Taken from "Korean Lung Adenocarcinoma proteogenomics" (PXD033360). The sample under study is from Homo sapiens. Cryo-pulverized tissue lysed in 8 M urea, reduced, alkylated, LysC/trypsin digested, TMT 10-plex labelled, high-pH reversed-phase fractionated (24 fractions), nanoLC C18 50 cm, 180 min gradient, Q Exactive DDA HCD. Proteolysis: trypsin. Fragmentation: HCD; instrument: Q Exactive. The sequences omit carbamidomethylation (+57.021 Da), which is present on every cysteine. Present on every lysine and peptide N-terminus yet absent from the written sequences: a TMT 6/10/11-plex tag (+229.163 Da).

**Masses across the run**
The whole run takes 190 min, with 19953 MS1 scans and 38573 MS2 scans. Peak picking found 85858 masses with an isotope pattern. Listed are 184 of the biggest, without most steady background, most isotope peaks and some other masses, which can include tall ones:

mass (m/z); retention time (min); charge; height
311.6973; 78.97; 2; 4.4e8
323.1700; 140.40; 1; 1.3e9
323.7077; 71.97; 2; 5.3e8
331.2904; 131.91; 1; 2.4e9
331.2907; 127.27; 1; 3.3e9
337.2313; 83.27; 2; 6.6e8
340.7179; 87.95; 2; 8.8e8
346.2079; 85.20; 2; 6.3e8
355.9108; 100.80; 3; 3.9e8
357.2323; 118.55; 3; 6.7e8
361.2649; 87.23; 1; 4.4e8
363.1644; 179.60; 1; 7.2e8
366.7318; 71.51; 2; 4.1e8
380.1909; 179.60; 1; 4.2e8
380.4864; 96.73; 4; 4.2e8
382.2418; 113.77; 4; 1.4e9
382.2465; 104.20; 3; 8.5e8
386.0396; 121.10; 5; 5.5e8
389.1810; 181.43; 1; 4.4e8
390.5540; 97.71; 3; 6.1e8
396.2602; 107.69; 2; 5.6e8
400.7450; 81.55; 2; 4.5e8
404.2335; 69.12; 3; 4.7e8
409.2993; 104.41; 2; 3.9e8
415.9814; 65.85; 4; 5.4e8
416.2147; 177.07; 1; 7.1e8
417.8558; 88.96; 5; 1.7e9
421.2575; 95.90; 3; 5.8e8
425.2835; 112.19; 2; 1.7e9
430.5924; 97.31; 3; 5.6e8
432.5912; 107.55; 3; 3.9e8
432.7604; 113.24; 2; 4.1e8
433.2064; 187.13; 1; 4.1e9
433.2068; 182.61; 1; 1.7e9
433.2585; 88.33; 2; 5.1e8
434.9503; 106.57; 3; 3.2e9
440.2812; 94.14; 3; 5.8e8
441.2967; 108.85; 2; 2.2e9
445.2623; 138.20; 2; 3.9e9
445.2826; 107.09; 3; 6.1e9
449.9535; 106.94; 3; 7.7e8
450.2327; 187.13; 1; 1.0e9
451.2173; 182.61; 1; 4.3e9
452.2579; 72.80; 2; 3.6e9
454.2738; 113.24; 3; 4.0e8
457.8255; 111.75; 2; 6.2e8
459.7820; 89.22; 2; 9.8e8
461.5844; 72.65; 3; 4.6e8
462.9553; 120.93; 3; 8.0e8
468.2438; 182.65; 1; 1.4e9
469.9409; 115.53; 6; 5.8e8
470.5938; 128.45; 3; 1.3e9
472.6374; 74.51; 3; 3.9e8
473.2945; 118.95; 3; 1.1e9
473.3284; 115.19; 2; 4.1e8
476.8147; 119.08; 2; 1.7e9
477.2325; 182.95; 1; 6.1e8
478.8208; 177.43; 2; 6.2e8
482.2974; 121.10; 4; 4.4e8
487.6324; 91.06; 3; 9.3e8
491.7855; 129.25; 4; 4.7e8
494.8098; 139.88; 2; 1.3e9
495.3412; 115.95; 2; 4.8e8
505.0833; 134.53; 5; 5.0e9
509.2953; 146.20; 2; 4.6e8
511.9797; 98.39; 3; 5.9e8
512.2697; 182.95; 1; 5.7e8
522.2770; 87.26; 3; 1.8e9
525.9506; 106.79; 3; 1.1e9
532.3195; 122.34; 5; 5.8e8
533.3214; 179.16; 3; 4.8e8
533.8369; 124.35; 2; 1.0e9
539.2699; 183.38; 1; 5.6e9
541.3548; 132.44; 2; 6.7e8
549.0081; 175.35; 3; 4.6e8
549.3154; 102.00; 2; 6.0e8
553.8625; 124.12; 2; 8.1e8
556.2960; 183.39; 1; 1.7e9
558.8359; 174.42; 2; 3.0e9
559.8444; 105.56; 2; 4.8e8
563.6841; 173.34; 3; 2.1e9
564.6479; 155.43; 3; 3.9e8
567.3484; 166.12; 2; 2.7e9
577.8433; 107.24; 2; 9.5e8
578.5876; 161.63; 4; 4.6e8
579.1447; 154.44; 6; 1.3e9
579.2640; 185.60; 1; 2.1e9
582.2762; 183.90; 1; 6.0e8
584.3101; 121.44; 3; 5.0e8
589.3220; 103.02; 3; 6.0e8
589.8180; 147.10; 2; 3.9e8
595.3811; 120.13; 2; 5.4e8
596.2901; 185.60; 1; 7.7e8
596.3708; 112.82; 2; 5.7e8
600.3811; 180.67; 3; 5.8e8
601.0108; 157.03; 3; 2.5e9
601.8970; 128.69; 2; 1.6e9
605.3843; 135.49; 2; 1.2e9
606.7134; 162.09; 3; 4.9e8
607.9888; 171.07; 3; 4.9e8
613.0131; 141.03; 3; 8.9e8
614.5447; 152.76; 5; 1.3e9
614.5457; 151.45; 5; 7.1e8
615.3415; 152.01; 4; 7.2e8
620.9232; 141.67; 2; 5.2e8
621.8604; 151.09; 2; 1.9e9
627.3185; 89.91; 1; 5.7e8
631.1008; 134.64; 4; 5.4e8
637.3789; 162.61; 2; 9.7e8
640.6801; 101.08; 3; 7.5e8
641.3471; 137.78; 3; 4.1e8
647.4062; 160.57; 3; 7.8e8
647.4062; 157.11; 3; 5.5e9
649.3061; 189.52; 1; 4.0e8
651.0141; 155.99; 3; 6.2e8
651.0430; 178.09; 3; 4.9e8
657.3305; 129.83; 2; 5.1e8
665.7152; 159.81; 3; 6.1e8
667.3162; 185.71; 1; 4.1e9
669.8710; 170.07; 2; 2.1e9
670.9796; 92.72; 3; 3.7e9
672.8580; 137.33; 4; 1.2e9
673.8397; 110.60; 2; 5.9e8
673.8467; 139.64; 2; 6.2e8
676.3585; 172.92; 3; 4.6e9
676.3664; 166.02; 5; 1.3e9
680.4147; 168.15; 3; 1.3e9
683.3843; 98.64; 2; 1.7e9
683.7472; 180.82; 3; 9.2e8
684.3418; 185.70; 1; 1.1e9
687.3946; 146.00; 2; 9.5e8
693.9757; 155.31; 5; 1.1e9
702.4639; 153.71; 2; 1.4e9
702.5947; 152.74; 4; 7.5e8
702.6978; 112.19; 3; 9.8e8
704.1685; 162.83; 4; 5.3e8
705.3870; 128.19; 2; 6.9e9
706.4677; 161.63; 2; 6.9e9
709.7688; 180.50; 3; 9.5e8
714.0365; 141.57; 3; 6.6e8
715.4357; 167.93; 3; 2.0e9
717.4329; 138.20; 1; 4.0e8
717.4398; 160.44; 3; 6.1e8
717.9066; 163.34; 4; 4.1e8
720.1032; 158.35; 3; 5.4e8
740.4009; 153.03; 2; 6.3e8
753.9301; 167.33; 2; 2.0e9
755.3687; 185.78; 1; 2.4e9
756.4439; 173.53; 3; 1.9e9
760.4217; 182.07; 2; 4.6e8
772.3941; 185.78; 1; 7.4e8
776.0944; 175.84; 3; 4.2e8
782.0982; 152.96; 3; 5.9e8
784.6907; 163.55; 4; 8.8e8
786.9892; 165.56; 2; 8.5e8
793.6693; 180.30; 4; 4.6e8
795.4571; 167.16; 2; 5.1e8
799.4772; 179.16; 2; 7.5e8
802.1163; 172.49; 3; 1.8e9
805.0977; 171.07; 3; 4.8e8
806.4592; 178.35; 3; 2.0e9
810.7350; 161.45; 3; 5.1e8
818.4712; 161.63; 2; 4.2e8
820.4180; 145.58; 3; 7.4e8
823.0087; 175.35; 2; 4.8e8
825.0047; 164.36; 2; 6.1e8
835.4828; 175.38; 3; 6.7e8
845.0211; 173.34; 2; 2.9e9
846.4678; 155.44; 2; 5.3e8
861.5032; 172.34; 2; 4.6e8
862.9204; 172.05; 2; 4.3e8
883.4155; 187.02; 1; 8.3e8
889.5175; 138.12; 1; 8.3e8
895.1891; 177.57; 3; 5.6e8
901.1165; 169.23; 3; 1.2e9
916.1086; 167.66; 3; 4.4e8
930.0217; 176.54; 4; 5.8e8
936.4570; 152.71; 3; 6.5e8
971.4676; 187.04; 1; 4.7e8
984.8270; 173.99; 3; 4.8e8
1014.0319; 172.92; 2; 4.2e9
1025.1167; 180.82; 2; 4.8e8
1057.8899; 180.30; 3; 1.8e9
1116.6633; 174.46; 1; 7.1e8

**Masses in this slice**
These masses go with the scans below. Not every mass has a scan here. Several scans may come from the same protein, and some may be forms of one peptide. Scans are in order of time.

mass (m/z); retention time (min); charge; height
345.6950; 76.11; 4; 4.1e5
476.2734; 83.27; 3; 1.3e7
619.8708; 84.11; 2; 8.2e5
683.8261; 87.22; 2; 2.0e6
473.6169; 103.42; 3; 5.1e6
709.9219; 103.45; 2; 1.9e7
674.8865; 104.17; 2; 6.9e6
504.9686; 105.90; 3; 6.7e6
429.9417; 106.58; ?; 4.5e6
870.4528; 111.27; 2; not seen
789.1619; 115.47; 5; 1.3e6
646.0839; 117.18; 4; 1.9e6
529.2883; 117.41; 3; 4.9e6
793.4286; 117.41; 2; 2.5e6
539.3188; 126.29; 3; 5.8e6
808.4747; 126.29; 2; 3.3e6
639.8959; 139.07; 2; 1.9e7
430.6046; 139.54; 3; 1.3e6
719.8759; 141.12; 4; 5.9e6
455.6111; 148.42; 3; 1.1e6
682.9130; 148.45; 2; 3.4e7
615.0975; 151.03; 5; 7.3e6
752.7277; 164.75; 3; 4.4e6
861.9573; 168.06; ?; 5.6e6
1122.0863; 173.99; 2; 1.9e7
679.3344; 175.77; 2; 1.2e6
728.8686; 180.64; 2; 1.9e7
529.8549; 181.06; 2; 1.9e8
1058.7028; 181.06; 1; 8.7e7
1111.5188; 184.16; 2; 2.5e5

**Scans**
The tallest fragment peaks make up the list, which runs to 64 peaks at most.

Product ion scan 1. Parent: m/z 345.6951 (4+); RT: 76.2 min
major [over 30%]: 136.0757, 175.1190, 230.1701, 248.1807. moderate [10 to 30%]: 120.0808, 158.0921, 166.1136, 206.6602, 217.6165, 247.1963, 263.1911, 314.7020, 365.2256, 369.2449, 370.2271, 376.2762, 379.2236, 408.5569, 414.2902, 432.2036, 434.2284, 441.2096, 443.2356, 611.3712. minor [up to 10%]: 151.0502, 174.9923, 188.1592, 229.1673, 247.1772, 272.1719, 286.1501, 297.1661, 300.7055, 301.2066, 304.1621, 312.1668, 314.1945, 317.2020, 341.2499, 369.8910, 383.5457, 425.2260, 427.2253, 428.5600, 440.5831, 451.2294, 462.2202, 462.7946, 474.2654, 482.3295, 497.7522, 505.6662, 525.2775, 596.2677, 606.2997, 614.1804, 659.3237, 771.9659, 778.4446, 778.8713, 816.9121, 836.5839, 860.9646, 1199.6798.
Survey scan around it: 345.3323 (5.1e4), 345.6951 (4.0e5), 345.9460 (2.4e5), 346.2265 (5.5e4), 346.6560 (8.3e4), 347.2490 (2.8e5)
Fragment ions: 175.1190 is y1, 166.1136 is y2²⁺, 312.1668 is y4²⁺, 441.2096 is y6²⁺, 497.7522 is y7²⁺, 314.7020 is b3²⁺, 379.2236 is b4²⁺, 525.2775 is b6²⁺, 158.0921 is y1-NH3, 314.1945 is y2-NH3, 443.2356 is y3-NH3, 606.2997 is y4-NH3, 432.2036 is y6-H2O²⁺, 482.3295 is b2-NH3, 611.3712 is b3-NH3, 136.0757 is Imm-Y, 230.1701 is tag ion
Top hit: RLEEYERR, confident

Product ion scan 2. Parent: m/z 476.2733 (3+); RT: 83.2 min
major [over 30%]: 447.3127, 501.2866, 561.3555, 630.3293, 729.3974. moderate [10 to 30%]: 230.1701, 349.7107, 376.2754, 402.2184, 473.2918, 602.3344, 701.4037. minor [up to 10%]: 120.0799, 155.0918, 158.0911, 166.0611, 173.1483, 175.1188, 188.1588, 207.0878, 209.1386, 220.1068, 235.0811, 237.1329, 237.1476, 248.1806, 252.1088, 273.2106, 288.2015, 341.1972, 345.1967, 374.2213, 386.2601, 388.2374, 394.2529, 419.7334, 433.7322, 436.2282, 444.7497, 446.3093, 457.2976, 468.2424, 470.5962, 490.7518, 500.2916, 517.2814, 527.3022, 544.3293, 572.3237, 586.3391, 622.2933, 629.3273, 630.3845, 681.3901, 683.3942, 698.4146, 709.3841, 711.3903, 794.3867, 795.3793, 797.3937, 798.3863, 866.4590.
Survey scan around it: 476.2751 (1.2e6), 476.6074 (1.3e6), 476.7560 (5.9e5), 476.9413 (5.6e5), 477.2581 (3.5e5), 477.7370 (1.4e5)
Fragment ions: 376.2754 is y1, 447.3127 is y2, 561.3555 is y3, 698.4146 is y4, 349.7107 is y4²⁺, 345.1967 is b1, 402.2184 is b2, 501.2866 is b3, 630.3293 is b4, 729.3974 is b5, 866.4590 is b6, 433.7322 is b6²⁺, 490.7518 is b7²⁺, 544.3293 is y3-NH3, 681.3901 is y4-NH3, 341.1972 is y4-NH3²⁺, 711.3903 is b5-H2O, 374.2213 is a2, 473.2918 is a3, 602.3344 is a4, 701.4037 is a5, 470.5962 is prec-NH3³⁺, 209.1386 is int. VH-CO, 237.1329 is int. VH, 252.1088 is int. HN, 230.1701 is tag ion
Top hit: DGVEVHNAK, confident

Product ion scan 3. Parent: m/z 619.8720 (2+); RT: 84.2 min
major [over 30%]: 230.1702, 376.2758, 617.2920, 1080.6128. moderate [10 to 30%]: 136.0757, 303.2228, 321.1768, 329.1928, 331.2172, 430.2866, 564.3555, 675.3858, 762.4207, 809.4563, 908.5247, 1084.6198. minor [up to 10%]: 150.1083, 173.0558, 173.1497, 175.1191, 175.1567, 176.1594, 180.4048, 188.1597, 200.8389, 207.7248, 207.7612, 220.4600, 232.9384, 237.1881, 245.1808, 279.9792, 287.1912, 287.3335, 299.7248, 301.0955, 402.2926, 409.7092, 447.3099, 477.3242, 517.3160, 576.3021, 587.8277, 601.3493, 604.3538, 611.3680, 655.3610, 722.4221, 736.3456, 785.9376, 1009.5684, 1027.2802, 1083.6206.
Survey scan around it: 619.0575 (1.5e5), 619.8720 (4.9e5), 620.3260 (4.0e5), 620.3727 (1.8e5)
Fragment ions: 376.2758 is y1, 477.3242 is y2, 564.3555 is y3, 722.4221 is y5, 809.4563 is y6, 908.5247 is y7, 331.2172 is b1, 430.2866 is b2, 517.3160 is b3, 604.3538 is b4, 675.3858 is b5, 762.4207 is b6, 303.2228 is a1, 402.2926 is a2, 230.1702 is tag ion
Top hit: TVSSASTK, confident

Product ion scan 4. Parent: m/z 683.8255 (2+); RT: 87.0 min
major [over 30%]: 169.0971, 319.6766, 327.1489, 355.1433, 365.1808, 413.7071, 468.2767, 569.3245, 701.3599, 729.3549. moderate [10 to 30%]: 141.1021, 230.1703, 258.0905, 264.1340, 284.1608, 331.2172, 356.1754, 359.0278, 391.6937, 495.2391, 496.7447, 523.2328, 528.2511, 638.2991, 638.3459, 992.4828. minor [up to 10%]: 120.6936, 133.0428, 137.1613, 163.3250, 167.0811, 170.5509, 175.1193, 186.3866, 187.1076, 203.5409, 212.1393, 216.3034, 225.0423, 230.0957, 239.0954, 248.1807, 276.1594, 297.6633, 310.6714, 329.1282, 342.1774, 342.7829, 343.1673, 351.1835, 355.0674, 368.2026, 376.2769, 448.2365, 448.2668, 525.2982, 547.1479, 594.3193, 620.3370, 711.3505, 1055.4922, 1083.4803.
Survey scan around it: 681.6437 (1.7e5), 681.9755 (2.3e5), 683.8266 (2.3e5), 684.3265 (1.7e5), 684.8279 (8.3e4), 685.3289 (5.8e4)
Fragment ions: 187.1076 is y2, 284.1608 is y3, 638.2991 is y6, 331.2172 is b1, 468.2767 is b2, 569.3245 is b3, 729.3549 is b4, 413.7071 is b5²⁺, 169.0971 is y2-H2O, 711.3505 is b4-H2O, 701.3599 is a4, 329.1282 is int. CPA, 355.1433 is int. CPP, 523.2328 is int. PPCPA, 133.0428 is Imm-C(cam), 230.1703 is tag ion
Top hit: THTCPPCPAP, confident

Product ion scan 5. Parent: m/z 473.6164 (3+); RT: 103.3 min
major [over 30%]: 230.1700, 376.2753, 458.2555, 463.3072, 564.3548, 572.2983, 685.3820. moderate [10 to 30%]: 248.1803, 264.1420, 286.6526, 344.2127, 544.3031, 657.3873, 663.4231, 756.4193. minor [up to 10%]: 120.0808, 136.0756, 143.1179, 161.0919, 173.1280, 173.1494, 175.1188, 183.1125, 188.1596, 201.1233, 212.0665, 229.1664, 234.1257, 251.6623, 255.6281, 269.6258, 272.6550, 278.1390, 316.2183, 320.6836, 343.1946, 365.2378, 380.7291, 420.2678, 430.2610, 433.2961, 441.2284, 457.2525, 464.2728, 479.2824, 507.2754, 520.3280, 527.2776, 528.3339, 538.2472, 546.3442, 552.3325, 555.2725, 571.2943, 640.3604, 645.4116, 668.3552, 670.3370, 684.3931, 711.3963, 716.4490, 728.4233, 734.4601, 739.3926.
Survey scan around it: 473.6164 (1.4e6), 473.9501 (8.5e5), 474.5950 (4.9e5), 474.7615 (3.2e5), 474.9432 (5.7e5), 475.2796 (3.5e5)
Fragment ions: 376.2753 is y1, 463.3072 is y2, 564.3548 is y3, 663.4231 is y4, 734.4601 is y5, 344.2127 is b1, 458.2555 is b2, 572.2983 is b3, 685.3820 is b4, 756.4193 is b5, 546.3442 is y3-H2O, 645.4116 is y4-H2O, 716.4490 is y5-H2O, 441.2284 is b2-NH3, 555.2725 is b3-NH3, 668.3552 is b4-NH3, 739.3926 is b5-NH3, 316.2183 is a1, 430.2610 is a2, 544.3031 is a3, 657.3873 is a4, 728.4233 is a5, 173.1280 is int. VT-CO, 183.1125 is int. VT-H2O, 201.1233 is int. VT, 230.1700 is tag ion
Top hit: NNNLAVTSK, confident

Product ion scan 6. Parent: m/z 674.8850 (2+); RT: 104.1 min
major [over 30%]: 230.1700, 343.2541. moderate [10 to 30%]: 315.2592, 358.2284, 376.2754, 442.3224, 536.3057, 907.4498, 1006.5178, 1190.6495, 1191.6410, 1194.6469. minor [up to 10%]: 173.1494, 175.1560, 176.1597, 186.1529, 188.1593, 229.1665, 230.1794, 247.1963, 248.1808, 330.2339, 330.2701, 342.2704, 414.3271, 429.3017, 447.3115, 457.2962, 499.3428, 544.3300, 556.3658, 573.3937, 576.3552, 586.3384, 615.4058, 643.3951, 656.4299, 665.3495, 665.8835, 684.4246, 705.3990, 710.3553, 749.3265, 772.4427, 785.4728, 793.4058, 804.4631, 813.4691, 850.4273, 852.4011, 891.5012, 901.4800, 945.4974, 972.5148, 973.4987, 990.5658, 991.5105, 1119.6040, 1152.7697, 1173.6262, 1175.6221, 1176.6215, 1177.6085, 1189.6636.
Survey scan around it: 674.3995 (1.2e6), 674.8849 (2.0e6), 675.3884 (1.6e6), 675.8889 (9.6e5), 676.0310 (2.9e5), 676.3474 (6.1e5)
Fragment ions: 376.2754 is y1, 536.3057 is y2, 665.3495 is y3, 793.4058 is y4, 850.4273 is y5, 907.4498 is y6, 1006.5178 is y7, 343.2541 is b1, 442.3224 is b2, 499.3428 is b3, 556.3658 is b4, 684.4246 is b5, 813.4691 is b6, 973.4987 is b7, 315.2592 is a1, 414.3271 is a2, 656.4299 is a5, 785.4728 is a6, 945.4974 is a7, 665.8835 is prec-H2O²⁺, 230.1700 is tag ion
Top hit: IVGGQECK, confident

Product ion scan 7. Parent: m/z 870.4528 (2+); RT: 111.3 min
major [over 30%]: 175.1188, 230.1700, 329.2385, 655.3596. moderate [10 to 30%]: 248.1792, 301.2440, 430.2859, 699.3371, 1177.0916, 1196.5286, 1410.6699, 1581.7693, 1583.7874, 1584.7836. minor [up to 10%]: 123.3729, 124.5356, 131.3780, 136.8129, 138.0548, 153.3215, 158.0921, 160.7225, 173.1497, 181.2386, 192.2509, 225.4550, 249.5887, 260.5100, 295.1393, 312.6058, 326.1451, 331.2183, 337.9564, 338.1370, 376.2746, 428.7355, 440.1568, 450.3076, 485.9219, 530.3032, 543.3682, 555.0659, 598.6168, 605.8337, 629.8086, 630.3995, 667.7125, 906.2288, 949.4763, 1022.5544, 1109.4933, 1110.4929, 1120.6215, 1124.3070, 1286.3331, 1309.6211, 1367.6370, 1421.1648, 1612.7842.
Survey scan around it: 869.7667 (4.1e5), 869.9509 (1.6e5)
Fragment ions: none
Top hit: no peptide assigned

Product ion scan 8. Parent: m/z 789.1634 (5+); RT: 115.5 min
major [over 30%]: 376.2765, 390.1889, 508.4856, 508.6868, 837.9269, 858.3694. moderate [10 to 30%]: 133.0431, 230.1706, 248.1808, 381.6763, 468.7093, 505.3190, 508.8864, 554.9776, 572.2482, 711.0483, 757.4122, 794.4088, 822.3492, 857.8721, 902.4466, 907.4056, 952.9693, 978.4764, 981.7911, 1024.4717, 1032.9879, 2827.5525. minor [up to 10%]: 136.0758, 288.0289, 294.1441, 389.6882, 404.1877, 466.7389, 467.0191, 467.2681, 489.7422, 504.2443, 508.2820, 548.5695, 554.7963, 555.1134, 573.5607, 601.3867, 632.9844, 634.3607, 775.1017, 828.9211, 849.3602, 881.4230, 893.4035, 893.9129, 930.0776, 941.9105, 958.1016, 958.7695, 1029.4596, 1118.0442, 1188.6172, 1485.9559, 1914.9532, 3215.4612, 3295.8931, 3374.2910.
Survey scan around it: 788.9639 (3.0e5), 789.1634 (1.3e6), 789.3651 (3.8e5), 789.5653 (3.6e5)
Fragment ions: 376.2765 is y1, 505.3190 is y2, 634.3607 is y3, 881.4230 is y5, 978.4764 is y6, 489.7422 is y6²⁺, 1188.6172 is y8, 794.4088 is y11²⁺, 837.9269 is y12²⁺, 902.4466 is y13²⁺, 952.9693 is y14²⁺, 1032.9879 is y15²⁺, 1118.0442 is y17²⁺, 1024.4717 is y24³⁺, 504.2443 is b2, 828.9211 is y12-H2O²⁺, 133.0431 is Imm-C(cam), 136.0758 is Imm-Y, 230.1706 is tag ion
Top hit: CNM[+15.9949]GYEYSERGDAVCTESGWRPLPSCEEK, probable

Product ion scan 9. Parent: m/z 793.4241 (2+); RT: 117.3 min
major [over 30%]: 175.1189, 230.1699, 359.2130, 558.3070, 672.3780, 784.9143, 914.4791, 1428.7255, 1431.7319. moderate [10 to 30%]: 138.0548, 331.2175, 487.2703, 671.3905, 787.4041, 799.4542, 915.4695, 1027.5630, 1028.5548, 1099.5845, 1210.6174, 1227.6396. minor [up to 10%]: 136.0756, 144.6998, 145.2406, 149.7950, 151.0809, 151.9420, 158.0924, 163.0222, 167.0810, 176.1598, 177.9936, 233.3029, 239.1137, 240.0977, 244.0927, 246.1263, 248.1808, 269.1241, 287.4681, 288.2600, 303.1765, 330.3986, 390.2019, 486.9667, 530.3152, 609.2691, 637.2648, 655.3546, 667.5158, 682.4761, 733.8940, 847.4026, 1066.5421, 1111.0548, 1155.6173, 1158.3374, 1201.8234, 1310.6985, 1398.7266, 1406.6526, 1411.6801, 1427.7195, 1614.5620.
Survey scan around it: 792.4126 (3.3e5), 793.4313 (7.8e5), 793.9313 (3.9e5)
Fragment ions: 175.1189 is y1, 303.1765 is y2, 672.3780 is y5, 787.4041 is y6, 915.4695 is y7, 1028.5548 is y8, 1099.5845 is y9, 1227.6396 is y10, 359.2130 is b1, 487.2703 is b2, 558.3070 is b3, 671.3905 is b4, 799.4542 is b5, 914.4791 is b6, 1027.5630 is b7, 1155.6173 is b8, 158.0924 is y1-NH3, 655.3546 is y5-NH3, 1210.6174 is y10-NH3, 331.2175 is a1, 530.3152 is a3, 784.9143 is prec-NH3²⁺, 244.0927 is int. QD, 230.1699 is tag ion
Top hit: EQALQDLQQQR, probable

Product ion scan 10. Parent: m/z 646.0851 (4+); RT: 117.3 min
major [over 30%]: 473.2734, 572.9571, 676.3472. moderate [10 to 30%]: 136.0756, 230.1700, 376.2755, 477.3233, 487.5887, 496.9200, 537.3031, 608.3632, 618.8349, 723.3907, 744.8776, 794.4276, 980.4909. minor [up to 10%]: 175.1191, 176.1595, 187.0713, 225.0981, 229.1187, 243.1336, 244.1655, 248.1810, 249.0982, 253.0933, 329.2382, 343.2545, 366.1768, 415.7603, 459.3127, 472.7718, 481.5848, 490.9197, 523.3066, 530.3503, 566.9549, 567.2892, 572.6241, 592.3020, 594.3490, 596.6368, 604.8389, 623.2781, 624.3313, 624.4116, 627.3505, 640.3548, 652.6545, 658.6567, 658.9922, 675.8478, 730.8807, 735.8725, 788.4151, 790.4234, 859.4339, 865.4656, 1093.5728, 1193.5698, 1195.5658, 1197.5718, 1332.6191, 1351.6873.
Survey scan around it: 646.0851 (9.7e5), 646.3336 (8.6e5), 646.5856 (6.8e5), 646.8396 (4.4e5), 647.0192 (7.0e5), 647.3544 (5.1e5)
Fragment ions: 376.2755 is y1, 477.3233 is y2, 608.3632 is y3, 723.3907 is y4, 794.4276 is y5, 865.4656 is y6, 980.4909 is y7, 1093.5728 is y8, 415.7603 is b3²⁺, 473.2734 is b4²⁺, 537.3031 is b5²⁺, 618.8349 is b6²⁺, 1351.6873 is b7, 676.3472 is b7²⁺, 744.8776 is b8²⁺, 496.9200 is b8³⁺, 572.9571 is b10³⁺, 596.6368 is b11³⁺, 658.6567 is b13³⁺, 459.3127 is y2-H2O, 735.8725 is b8-H2O²⁺, 187.0713 is int. DA, 225.0981 is int. DH-CO, 229.1187 is int. LD, 253.0933 is int. DH, 366.1768 is int. DHL, 136.0756 is Imm-Y, 230.1700 is tag ion, 658.9922 is b13³⁺ 13C
Top hit: NKEDQYDHLDAADMTK, confident

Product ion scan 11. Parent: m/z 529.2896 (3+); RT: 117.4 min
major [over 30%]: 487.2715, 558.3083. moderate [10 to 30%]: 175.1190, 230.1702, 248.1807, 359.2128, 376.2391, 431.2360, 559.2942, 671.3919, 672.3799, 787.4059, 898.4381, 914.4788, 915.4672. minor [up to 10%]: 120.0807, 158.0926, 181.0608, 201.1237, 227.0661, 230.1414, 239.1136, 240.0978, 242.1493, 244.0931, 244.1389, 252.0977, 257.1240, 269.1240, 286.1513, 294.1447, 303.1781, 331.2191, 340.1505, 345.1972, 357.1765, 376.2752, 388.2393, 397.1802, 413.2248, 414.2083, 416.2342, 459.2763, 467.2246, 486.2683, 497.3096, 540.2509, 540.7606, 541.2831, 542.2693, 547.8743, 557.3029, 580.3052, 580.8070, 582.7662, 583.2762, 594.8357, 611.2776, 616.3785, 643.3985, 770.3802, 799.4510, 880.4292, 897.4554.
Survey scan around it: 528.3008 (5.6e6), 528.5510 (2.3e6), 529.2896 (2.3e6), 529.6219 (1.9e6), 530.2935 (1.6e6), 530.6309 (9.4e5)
The same neutral mass as scan 9, at another charge and at about the same time. The peaks in common include that scan's b4, b5, b6, y1, y2, y5, y6 and y7.
Fragment ions: 175.1190 is y1, 303.1781 is y2, 431.2360 is y3, 559.2942 is y4, 672.3799 is y5, 787.4059 is y6, 915.4672 is y7, 359.2128 is b1, 487.2715 is b2, 558.3083 is b3, 671.3919 is b4, 799.4510 is b5, 914.4788 is b6, 158.0926 is y1-NH3, 286.1513 is y2-NH3, 413.2248 is y3-H2O, 414.2083 is y3-NH3, 542.2693 is y4-NH3, 770.3802 is y6-NH3, 898.4381 is y7-NH3, 541.2831 is b3-NH3, 897.4554 is b6-NH3, 331.2191 is a1, 459.2763 is a2, 643.3985 is a4, 242.1493 is int. LQ, 244.0931 is int. QD, 257.1240 is int. QQ, 357.1765 is int. LQD, 230.1702 is tag ion
Top hit: EQALQDLQQQR, confident

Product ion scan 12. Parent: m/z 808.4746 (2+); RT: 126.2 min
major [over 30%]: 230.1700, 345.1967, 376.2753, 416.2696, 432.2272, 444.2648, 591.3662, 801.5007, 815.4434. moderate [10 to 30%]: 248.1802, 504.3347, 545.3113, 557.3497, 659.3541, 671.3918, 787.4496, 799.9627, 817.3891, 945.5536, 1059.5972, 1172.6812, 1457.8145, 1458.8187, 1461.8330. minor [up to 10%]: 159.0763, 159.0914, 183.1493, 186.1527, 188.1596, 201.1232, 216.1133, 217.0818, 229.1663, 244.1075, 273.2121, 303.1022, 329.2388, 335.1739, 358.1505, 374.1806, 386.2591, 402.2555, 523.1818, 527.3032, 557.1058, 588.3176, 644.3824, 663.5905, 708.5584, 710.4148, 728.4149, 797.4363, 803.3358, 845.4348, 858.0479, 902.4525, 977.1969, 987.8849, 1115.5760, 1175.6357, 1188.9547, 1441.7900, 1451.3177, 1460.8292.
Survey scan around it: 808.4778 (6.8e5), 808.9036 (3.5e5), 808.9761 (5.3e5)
Fragment ions: 376.2753 is y1, 504.3347 is y2, 591.3662 is y3, 801.5007 is y5, 945.5536 is y7, 1059.5972 is y8, 1172.6812 is y9, 345.1967 is b1, 444.2648 is b2, 557.3497 is b3, 671.3918 is b4, 728.4149 is b5, 815.4434 is b6, 797.4363 is b6-H2O, 416.2696 is a2, 787.4496 is a6, 799.9627 is prec-NH3²⁺, 201.1232 is int. IS, 230.1700 is tag ion
Top hit: DVINGSPISQK, confident

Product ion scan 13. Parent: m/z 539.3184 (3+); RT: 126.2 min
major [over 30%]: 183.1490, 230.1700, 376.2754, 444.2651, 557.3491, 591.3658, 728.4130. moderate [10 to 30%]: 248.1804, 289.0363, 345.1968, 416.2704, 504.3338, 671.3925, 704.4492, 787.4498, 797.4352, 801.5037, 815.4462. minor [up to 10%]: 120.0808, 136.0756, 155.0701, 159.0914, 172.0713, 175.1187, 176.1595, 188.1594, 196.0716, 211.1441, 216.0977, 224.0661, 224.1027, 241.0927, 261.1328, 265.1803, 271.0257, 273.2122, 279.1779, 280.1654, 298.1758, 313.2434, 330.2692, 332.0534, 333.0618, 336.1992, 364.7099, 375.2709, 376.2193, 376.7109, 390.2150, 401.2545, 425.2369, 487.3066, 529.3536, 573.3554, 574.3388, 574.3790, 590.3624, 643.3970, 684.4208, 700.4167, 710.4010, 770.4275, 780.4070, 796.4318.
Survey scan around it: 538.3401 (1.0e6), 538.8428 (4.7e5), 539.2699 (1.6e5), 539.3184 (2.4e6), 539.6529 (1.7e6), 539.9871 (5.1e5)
Same neutral mass as scan 12, at another charge and at about the same time. Shared peaks include that scan's b3, b4, b5, b6, y1, y2, y3 and y5.
Fragment ions: 376.2754 is y1, 504.3338 is y2, 591.3658 is y3, 704.4492 is y4, 801.5037 is y5, 401.2545 is y5²⁺, 345.1968 is b1, 444.2651 is b2, 557.3491 is b3, 671.3925 is b4, 728.4130 is b5, 815.4462 is b6, 487.3066 is y2-NH3, 573.3554 is y3-H2O, 574.3388 is y3-NH3, 710.4010 is b5-H2O, 797.4352 is b6-H2O, 416.2704 is a2, 529.3536 is a3, 643.3970 is a4, 700.4167 is a5, 787.4498 is a6, 172.0713 is int. NG, 183.1490 is int. PI-CO, 211.1441 is int. PI, 216.0977 is int. SQ, 280.1654 is int. SPI-H2O, 298.1758 is int. SPI, 230.1700 is tag ion
Top hit: DVINGSPISQK, confident

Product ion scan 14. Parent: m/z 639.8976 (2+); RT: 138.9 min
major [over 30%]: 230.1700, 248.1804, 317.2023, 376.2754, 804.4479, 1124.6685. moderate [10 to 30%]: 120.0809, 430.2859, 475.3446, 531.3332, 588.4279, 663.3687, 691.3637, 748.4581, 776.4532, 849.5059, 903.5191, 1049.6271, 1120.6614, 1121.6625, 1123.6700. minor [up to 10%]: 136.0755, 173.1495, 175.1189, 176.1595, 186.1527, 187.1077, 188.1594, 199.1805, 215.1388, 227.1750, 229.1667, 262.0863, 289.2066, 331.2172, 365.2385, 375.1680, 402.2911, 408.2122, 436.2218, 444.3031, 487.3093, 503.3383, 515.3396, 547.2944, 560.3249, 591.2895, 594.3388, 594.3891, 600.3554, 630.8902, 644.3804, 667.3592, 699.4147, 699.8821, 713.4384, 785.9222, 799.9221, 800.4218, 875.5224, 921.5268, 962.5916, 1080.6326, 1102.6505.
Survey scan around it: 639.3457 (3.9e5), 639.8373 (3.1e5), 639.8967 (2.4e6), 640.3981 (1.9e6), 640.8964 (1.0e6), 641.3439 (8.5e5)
Fragment ions: 376.2754 is y1, 475.3446 is y2, 588.4279 is y3, 748.4581 is y4, 849.5059 is y5, 962.5916 is y6, 317.2023 is b1, 430.2859 is b2, 531.3332 is b3, 691.3637 is b4, 804.4479 is b5, 903.5191 is b6, 289.2066 is a1, 402.2911 is a2, 503.3383 is a3, 663.3687 is a4, 776.4532 is a5, 875.5224 is a6, 630.8902 is prec-H2O²⁺, 215.1388 is int. LT, 262.0863 is int. TC, 375.1680 is int. LTC, 230.1700 is tag ion
Top hit: SLTCLVK, confident

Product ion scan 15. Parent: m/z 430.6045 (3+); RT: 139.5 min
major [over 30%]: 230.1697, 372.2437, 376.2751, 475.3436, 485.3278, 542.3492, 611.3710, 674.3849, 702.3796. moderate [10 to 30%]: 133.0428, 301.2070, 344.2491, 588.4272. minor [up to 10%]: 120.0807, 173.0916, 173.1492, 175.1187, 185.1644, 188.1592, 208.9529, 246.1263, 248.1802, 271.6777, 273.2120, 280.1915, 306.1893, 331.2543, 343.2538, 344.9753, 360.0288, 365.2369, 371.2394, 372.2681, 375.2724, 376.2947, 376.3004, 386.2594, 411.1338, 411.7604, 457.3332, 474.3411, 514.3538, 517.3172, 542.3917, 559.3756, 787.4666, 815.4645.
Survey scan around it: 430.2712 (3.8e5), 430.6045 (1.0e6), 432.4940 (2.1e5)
Fragment ions: 376.2751 is y1, 475.3436 is y2, 588.4272 is y3, 301.2070 is b1, 372.2437 is b2, 485.3278 is b3, 542.3492 is b4, 702.3796 is b5, 815.4645 is b6, 273.2120 is a1, 344.2491 is a2, 457.3332 is a3, 514.3538 is a4, 674.3849 is a5, 787.4666 is a6, 133.0428 is Imm-C(cam), 230.1697 is tag ion
Top hit: AALGCLVK, confident

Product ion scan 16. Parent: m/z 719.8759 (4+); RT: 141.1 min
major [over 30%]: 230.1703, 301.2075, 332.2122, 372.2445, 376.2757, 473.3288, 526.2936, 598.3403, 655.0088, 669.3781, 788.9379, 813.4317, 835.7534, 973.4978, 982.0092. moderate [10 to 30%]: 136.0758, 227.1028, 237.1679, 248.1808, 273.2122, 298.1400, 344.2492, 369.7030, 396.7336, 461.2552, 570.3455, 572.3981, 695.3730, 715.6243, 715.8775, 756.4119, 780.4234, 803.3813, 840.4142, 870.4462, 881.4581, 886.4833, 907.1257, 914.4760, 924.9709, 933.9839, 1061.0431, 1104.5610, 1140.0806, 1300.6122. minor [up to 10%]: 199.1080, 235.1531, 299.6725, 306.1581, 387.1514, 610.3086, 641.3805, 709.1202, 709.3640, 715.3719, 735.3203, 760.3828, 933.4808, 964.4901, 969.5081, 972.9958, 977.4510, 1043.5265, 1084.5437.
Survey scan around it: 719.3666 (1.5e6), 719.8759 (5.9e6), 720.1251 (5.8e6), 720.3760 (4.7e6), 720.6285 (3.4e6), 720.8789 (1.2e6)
Fragment ions: 376.2757 is y1, 332.2122 is y3²⁺, 396.7336 is y4²⁺, 461.2552 is y5²⁺, 788.9379 is y11²⁺, 526.2936 is y11³⁺, 933.4808 is y14²⁺, 982.0092 is y15²⁺, 655.0088 is y15³⁺, 1061.0431 is y17²⁺, 1104.5610 is y18²⁺, 1140.0806 is y19²⁺, 760.3828 is y19³⁺, 835.7534 is y21³⁺, 301.2075 is b1, 372.2445 is b2, 598.3403 is b4, 669.3781 is b5, 756.4119 is b6, 813.4317 is b7, 914.4760 is b8, 1300.6122 is b12, 695.3730 is y9-NH3²⁺, 780.4234 is y11-NH3²⁺, 881.4581 is y13-NH3²⁺, 924.9709 is y14-NH3²⁺, 972.9958 is y15-H2O²⁺, 973.4978 is y15-NH3²⁺, 273.2122 is a1, 344.2492 is a2, 570.3455 is a4, 641.3805 is a5, 886.4833 is a8, 715.3719 is prec-H2O⁴⁺, 715.6243 is prec-NH3⁴⁺, 199.1080 is int. TP, 227.1028 is int. PE, 298.1400 is int. APE, 387.1514 is int. PSSD, 230.1703 is tag ion, 715.8775 is prec-NH3⁴⁺ 13C, 933.9839 is y14²⁺ 13C
Top hit: AAPEASGTPSSDAVSRLEEEMRK, confident

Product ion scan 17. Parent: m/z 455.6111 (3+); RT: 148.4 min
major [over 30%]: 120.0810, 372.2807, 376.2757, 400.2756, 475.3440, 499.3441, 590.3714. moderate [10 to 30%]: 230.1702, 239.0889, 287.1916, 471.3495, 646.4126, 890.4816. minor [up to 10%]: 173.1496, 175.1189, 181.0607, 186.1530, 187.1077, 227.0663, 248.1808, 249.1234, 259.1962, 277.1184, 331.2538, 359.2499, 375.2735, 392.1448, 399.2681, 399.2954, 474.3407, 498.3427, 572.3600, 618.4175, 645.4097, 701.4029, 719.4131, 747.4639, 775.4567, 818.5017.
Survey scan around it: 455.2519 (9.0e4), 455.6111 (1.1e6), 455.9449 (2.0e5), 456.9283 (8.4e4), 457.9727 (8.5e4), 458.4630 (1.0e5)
Fragment ions: 376.2757 is y1, 475.3440 is y2, 590.3714 is y3, 719.4131 is y4, 287.1916 is b1, 400.2756 is b2, 499.3441 is b3, 646.4126 is b4, 775.4567 is b5, 890.4816 is b6, 359.2499 is y1-NH3, 572.3600 is y3-H2O, 701.4029 is y4-H2O, 259.1962 is a1, 372.2807 is a2, 471.3495 is a3, 618.4175 is a4, 747.4639 is a5, 249.1234 is int. FE-CO, 277.1184 is int. FE, 392.1448 is int. FED, 120.0810 is Imm-F, 230.1702 is tag ion
Top hit: GIVFEDVK, confident

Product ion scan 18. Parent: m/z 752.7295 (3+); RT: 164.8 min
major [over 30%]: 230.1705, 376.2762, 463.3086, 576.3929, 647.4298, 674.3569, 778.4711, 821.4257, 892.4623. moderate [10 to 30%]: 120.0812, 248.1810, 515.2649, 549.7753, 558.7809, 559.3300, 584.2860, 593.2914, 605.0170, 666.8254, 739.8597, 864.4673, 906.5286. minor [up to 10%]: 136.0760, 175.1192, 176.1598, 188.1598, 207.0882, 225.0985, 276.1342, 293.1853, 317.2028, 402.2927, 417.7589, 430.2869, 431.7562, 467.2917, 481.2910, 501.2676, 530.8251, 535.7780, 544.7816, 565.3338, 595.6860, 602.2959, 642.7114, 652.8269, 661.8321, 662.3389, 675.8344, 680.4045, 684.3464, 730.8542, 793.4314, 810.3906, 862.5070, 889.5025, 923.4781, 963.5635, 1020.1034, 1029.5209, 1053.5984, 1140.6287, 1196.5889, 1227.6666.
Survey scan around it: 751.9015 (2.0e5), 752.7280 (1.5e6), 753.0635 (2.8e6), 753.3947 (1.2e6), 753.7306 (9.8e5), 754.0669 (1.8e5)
Fragment ions: 376.2762 is y1, 463.3086 is y2, 576.3929 is y3, 647.4298 is y4, 778.4711 is y5, 906.5286 is y6, 1053.5984 is y7, 1140.6287 is y8, 1227.6666 is y9, 317.2028 is b1, 430.2869 is b2, 559.3300 is b3, 674.3569 is b4, 821.4257 is b5, 892.4623 is b6, 1029.5209 is b7, 515.2649 is b7²⁺, 558.7809 is b8²⁺, 602.2959 is b9²⁺, 675.8344 is b10²⁺, 739.8597 is b11²⁺, 889.5025 is y6-NH3, 549.7753 is b8-H2O²⁺, 593.2914 is b9-H2O²⁺, 666.8254 is b10-H2O²⁺, 730.8542 is b11-H2O²⁺, 402.2927 is a2, 793.4314 is a5, 864.4673 is a6, 207.0882 is int. HS-H2O, 225.0985 is int. HS, 276.1342 is int. FQ, 120.0812 is Imm-F, 230.1705 is tag ion
Top hit: SIEDFAHSSFQMALSK, confident

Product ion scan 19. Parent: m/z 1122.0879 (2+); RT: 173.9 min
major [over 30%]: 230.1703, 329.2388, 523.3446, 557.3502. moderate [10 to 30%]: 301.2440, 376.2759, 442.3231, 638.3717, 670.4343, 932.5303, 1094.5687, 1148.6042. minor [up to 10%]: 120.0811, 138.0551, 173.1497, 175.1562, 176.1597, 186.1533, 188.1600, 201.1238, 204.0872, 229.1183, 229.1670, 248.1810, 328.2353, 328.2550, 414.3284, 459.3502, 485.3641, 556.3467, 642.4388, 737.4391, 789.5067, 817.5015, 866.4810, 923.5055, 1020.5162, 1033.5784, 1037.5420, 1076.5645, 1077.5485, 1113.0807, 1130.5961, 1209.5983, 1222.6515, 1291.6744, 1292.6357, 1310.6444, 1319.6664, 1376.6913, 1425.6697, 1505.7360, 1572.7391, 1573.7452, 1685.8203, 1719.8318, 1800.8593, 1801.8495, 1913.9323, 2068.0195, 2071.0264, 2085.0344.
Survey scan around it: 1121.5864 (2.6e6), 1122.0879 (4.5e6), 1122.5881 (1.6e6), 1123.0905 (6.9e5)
Fragment ions: none
Top hit: unknown

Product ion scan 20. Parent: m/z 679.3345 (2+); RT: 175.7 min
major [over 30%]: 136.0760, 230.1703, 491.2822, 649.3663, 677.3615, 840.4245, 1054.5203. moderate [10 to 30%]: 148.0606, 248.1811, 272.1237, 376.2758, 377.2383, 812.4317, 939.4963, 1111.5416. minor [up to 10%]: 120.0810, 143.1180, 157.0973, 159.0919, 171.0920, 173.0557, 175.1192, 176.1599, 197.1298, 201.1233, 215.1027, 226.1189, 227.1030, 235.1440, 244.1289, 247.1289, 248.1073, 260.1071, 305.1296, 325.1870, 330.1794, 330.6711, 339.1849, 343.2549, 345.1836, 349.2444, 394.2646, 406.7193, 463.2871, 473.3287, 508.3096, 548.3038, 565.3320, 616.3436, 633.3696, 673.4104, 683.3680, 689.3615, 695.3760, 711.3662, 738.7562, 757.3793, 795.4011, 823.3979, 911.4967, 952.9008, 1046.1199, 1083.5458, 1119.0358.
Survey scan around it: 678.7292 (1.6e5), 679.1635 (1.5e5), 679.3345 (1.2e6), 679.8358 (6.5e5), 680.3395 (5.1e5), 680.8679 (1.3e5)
Fragment ions: 148.0606 is y1, 247.1289 is y2, 377.2383 is b1, 491.2822 is b2, 677.3615 is b3, 840.4245 is b4, 939.4963 is b5, 1054.5203 is b6, 1111.5416 is b7, 823.3979 is b4-NH3, 349.2444 is a1, 463.2871 is a2, 649.3663 is a3, 812.4317 is a4, 911.4967 is a5, 1083.5458 is a7, 157.0973 is int. GV, 173.0557 is int. DG, 215.1027 is int. VD, 272.1237 is int. VDG, 120.0810 is Imm-F, 136.0760 is Imm-Y, 159.0919 is Imm-W, 230.1703 is tag ion
Top hit: FNWYVDGVE, confident

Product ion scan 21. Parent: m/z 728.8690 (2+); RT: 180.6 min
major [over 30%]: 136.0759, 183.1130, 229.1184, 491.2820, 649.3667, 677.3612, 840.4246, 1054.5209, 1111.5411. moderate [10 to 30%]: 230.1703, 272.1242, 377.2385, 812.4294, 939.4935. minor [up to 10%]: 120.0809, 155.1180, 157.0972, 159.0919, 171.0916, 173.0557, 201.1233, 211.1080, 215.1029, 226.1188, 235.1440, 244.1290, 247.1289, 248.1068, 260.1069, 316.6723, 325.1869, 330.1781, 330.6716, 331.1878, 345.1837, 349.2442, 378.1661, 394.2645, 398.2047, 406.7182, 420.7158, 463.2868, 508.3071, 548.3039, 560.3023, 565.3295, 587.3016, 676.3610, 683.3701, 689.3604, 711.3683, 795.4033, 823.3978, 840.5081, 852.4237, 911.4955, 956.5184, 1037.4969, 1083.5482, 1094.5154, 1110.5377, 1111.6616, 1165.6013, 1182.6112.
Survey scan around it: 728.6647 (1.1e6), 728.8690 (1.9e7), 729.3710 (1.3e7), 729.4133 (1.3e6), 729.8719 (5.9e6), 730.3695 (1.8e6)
Compared with scan 20, the neutral mass is about 99.07 Da heavier. Shared peaks include that scan's b1, b2, b3, b4, b5, b6 and b7. Shifted by that mass: that scan's y1 to 247.1289 (y2 here).
Fragment ions: 247.1289 is y2, 377.2385 is b1, 491.2820 is b2, 677.3612 is b3, 840.4246 is b4, 939.4935 is b5, 1054.5209 is b6, 1111.5411 is b7, 229.1184 is y2-H2O, 823.3978 is b4-NH3, 1037.4969 is b6-NH3, 1094.5154 is b7-NH3, 349.2442 is a1, 463.2868 is a2, 649.3667 is a3, 812.4294 is a4, 911.4955 is a5, 1083.5482 is a7, 157.0972 is int. GV, 173.0557 is int. DG, 215.1029 is int. VD, 272.1242 is int. VDG, 378.1661 is int. YVD, 120.0809 is Imm-F, 136.0759 is Imm-Y, 159.0919 is Imm-W, 230.1703 is tag ion
Top hit: FNWYVDGVEV, confident

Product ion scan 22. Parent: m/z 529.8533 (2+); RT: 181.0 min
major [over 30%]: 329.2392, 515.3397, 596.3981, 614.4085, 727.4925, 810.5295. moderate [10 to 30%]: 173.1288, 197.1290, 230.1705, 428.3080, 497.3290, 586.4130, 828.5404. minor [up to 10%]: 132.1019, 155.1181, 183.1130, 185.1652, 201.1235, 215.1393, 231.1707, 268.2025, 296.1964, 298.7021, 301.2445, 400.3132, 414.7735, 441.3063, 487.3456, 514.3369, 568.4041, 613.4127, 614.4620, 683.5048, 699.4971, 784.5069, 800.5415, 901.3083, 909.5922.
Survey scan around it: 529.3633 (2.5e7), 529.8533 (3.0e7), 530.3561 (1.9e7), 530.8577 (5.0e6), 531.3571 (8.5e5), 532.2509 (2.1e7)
Fragment ions: 132.1019 is y1, 231.1707 is y2, 329.2392 is b1, 428.3080 is b2, 515.3397 is b3, 614.4085 is b4, 727.4925 is b5, 828.5404 is b6, 497.3290 is b3-H2O, 596.3981 is b4-H2O, 810.5295 is b6-H2O, 909.5922 is b7-H2O, 301.2445 is a1, 400.3132 is a2, 487.3456 is a3, 586.4130 is a4, 699.4971 is a5, 800.5415 is a6, 173.1288 is int. TV-CO, 183.1130 is int. TV-H2O, 197.1290 is int. LT-H2O, 201.1235 is int. TV, 215.1393 is int. LT, 230.1705 is tag ion
Top hit: VVSVLTVL, confident

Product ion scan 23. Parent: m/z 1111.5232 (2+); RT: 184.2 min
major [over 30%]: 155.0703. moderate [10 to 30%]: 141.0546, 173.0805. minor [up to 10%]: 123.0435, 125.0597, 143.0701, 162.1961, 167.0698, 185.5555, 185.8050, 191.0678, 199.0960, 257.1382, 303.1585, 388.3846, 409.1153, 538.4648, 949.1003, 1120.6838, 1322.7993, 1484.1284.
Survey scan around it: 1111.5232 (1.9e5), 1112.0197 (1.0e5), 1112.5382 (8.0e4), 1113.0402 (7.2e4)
Fragment ions: none
Top hit: none found

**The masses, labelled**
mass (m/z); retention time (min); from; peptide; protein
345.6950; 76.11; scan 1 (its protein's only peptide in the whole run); RLEEYERR; RASAL2 (rests on one peptide)
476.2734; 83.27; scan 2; DGVEVHNAK; Immunoglobulin gamma-1 heavy chain (P0DOX5) (or a close relative)
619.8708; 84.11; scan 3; TVSSASTK; Immunoglobulin gamma-1 heavy chain (P0DOX5)
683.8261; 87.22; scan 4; THTCPPCPAP; Immunoglobulin gamma-1 heavy chain (P0DOX5) (or a close relative)
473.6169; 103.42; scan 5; NNNLAVTSK; ATP6V1C1
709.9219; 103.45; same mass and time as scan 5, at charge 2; NNNLAVTSK; ATP6V1C1
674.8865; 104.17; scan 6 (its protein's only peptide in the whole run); IVGGQECK; F10 (rests on one peptide)
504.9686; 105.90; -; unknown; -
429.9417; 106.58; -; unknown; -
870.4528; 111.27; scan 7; unknown; -
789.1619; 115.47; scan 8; CNM[+15.9949]GYEYSERGDAVCTESGWRPLPSCEEK; CFH
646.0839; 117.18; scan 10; NKEDQYDHLDAADMTK; HSPA4
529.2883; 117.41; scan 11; EQALQDLQQQR; EEA1
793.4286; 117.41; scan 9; EQALQDLQQQR; EEA1
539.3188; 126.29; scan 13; DVINGSPISQK; CFH
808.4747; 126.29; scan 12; DVINGSPISQK; CFH
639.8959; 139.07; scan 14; SLTCLVK; Immunoglobulin gamma-1 heavy chain (P0DOX5) (or a close relative)
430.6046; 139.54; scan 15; AALGCLVK; Immunoglobulin gamma-1 heavy chain (P0DOX5) (or a close relative)
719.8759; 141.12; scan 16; AAPEASGTPSSDAVSRLEEEMRK; CORO1A
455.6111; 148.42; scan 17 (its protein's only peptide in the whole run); GIVFEDVK; ACADM (rests on one peptide)
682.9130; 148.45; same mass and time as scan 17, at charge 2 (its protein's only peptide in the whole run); GIVFEDVK; ACADM (rests on one peptide)
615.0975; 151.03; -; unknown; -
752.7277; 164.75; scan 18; SIEDFAHSSFQMALSK; IDH1
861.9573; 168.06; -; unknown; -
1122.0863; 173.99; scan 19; unknown; -
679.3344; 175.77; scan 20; FNWYVDGVE; Immunoglobulin gamma-1 heavy chain (P0DOX5) (or a close relative)
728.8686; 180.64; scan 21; FNWYVDGVEV; Immunoglobulin gamma-1 heavy chain (P0DOX5) (or a close relative)
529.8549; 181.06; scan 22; VVSVLTVL; Immunoglobulin gamma-1 heavy chain (P0DOX5) (or a close relative)
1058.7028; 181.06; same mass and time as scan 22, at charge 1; VVSVLTVL; Immunoglobulin gamma-1 heavy chain (P0DOX5) (or a close relative)
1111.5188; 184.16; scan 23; unknown; -

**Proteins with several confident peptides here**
- Scans 2, 3, 4, 14, 15, 20, 21 and 22: 8 peptides of Immunoglobulin gamma-1 heavy chain (P0DOX5). These scans cover residues 116-123, 142-149, 225-234, 277-290, 304-311 and 366-372 of its 449 residues. 7 of the peptides could also come from a close relative.
- Scans 8, 12 and 13: 2 peptides of Complement factor H (CFH, P08603). These scans cover residues 214-224 and 237-265 of its 1231 residues.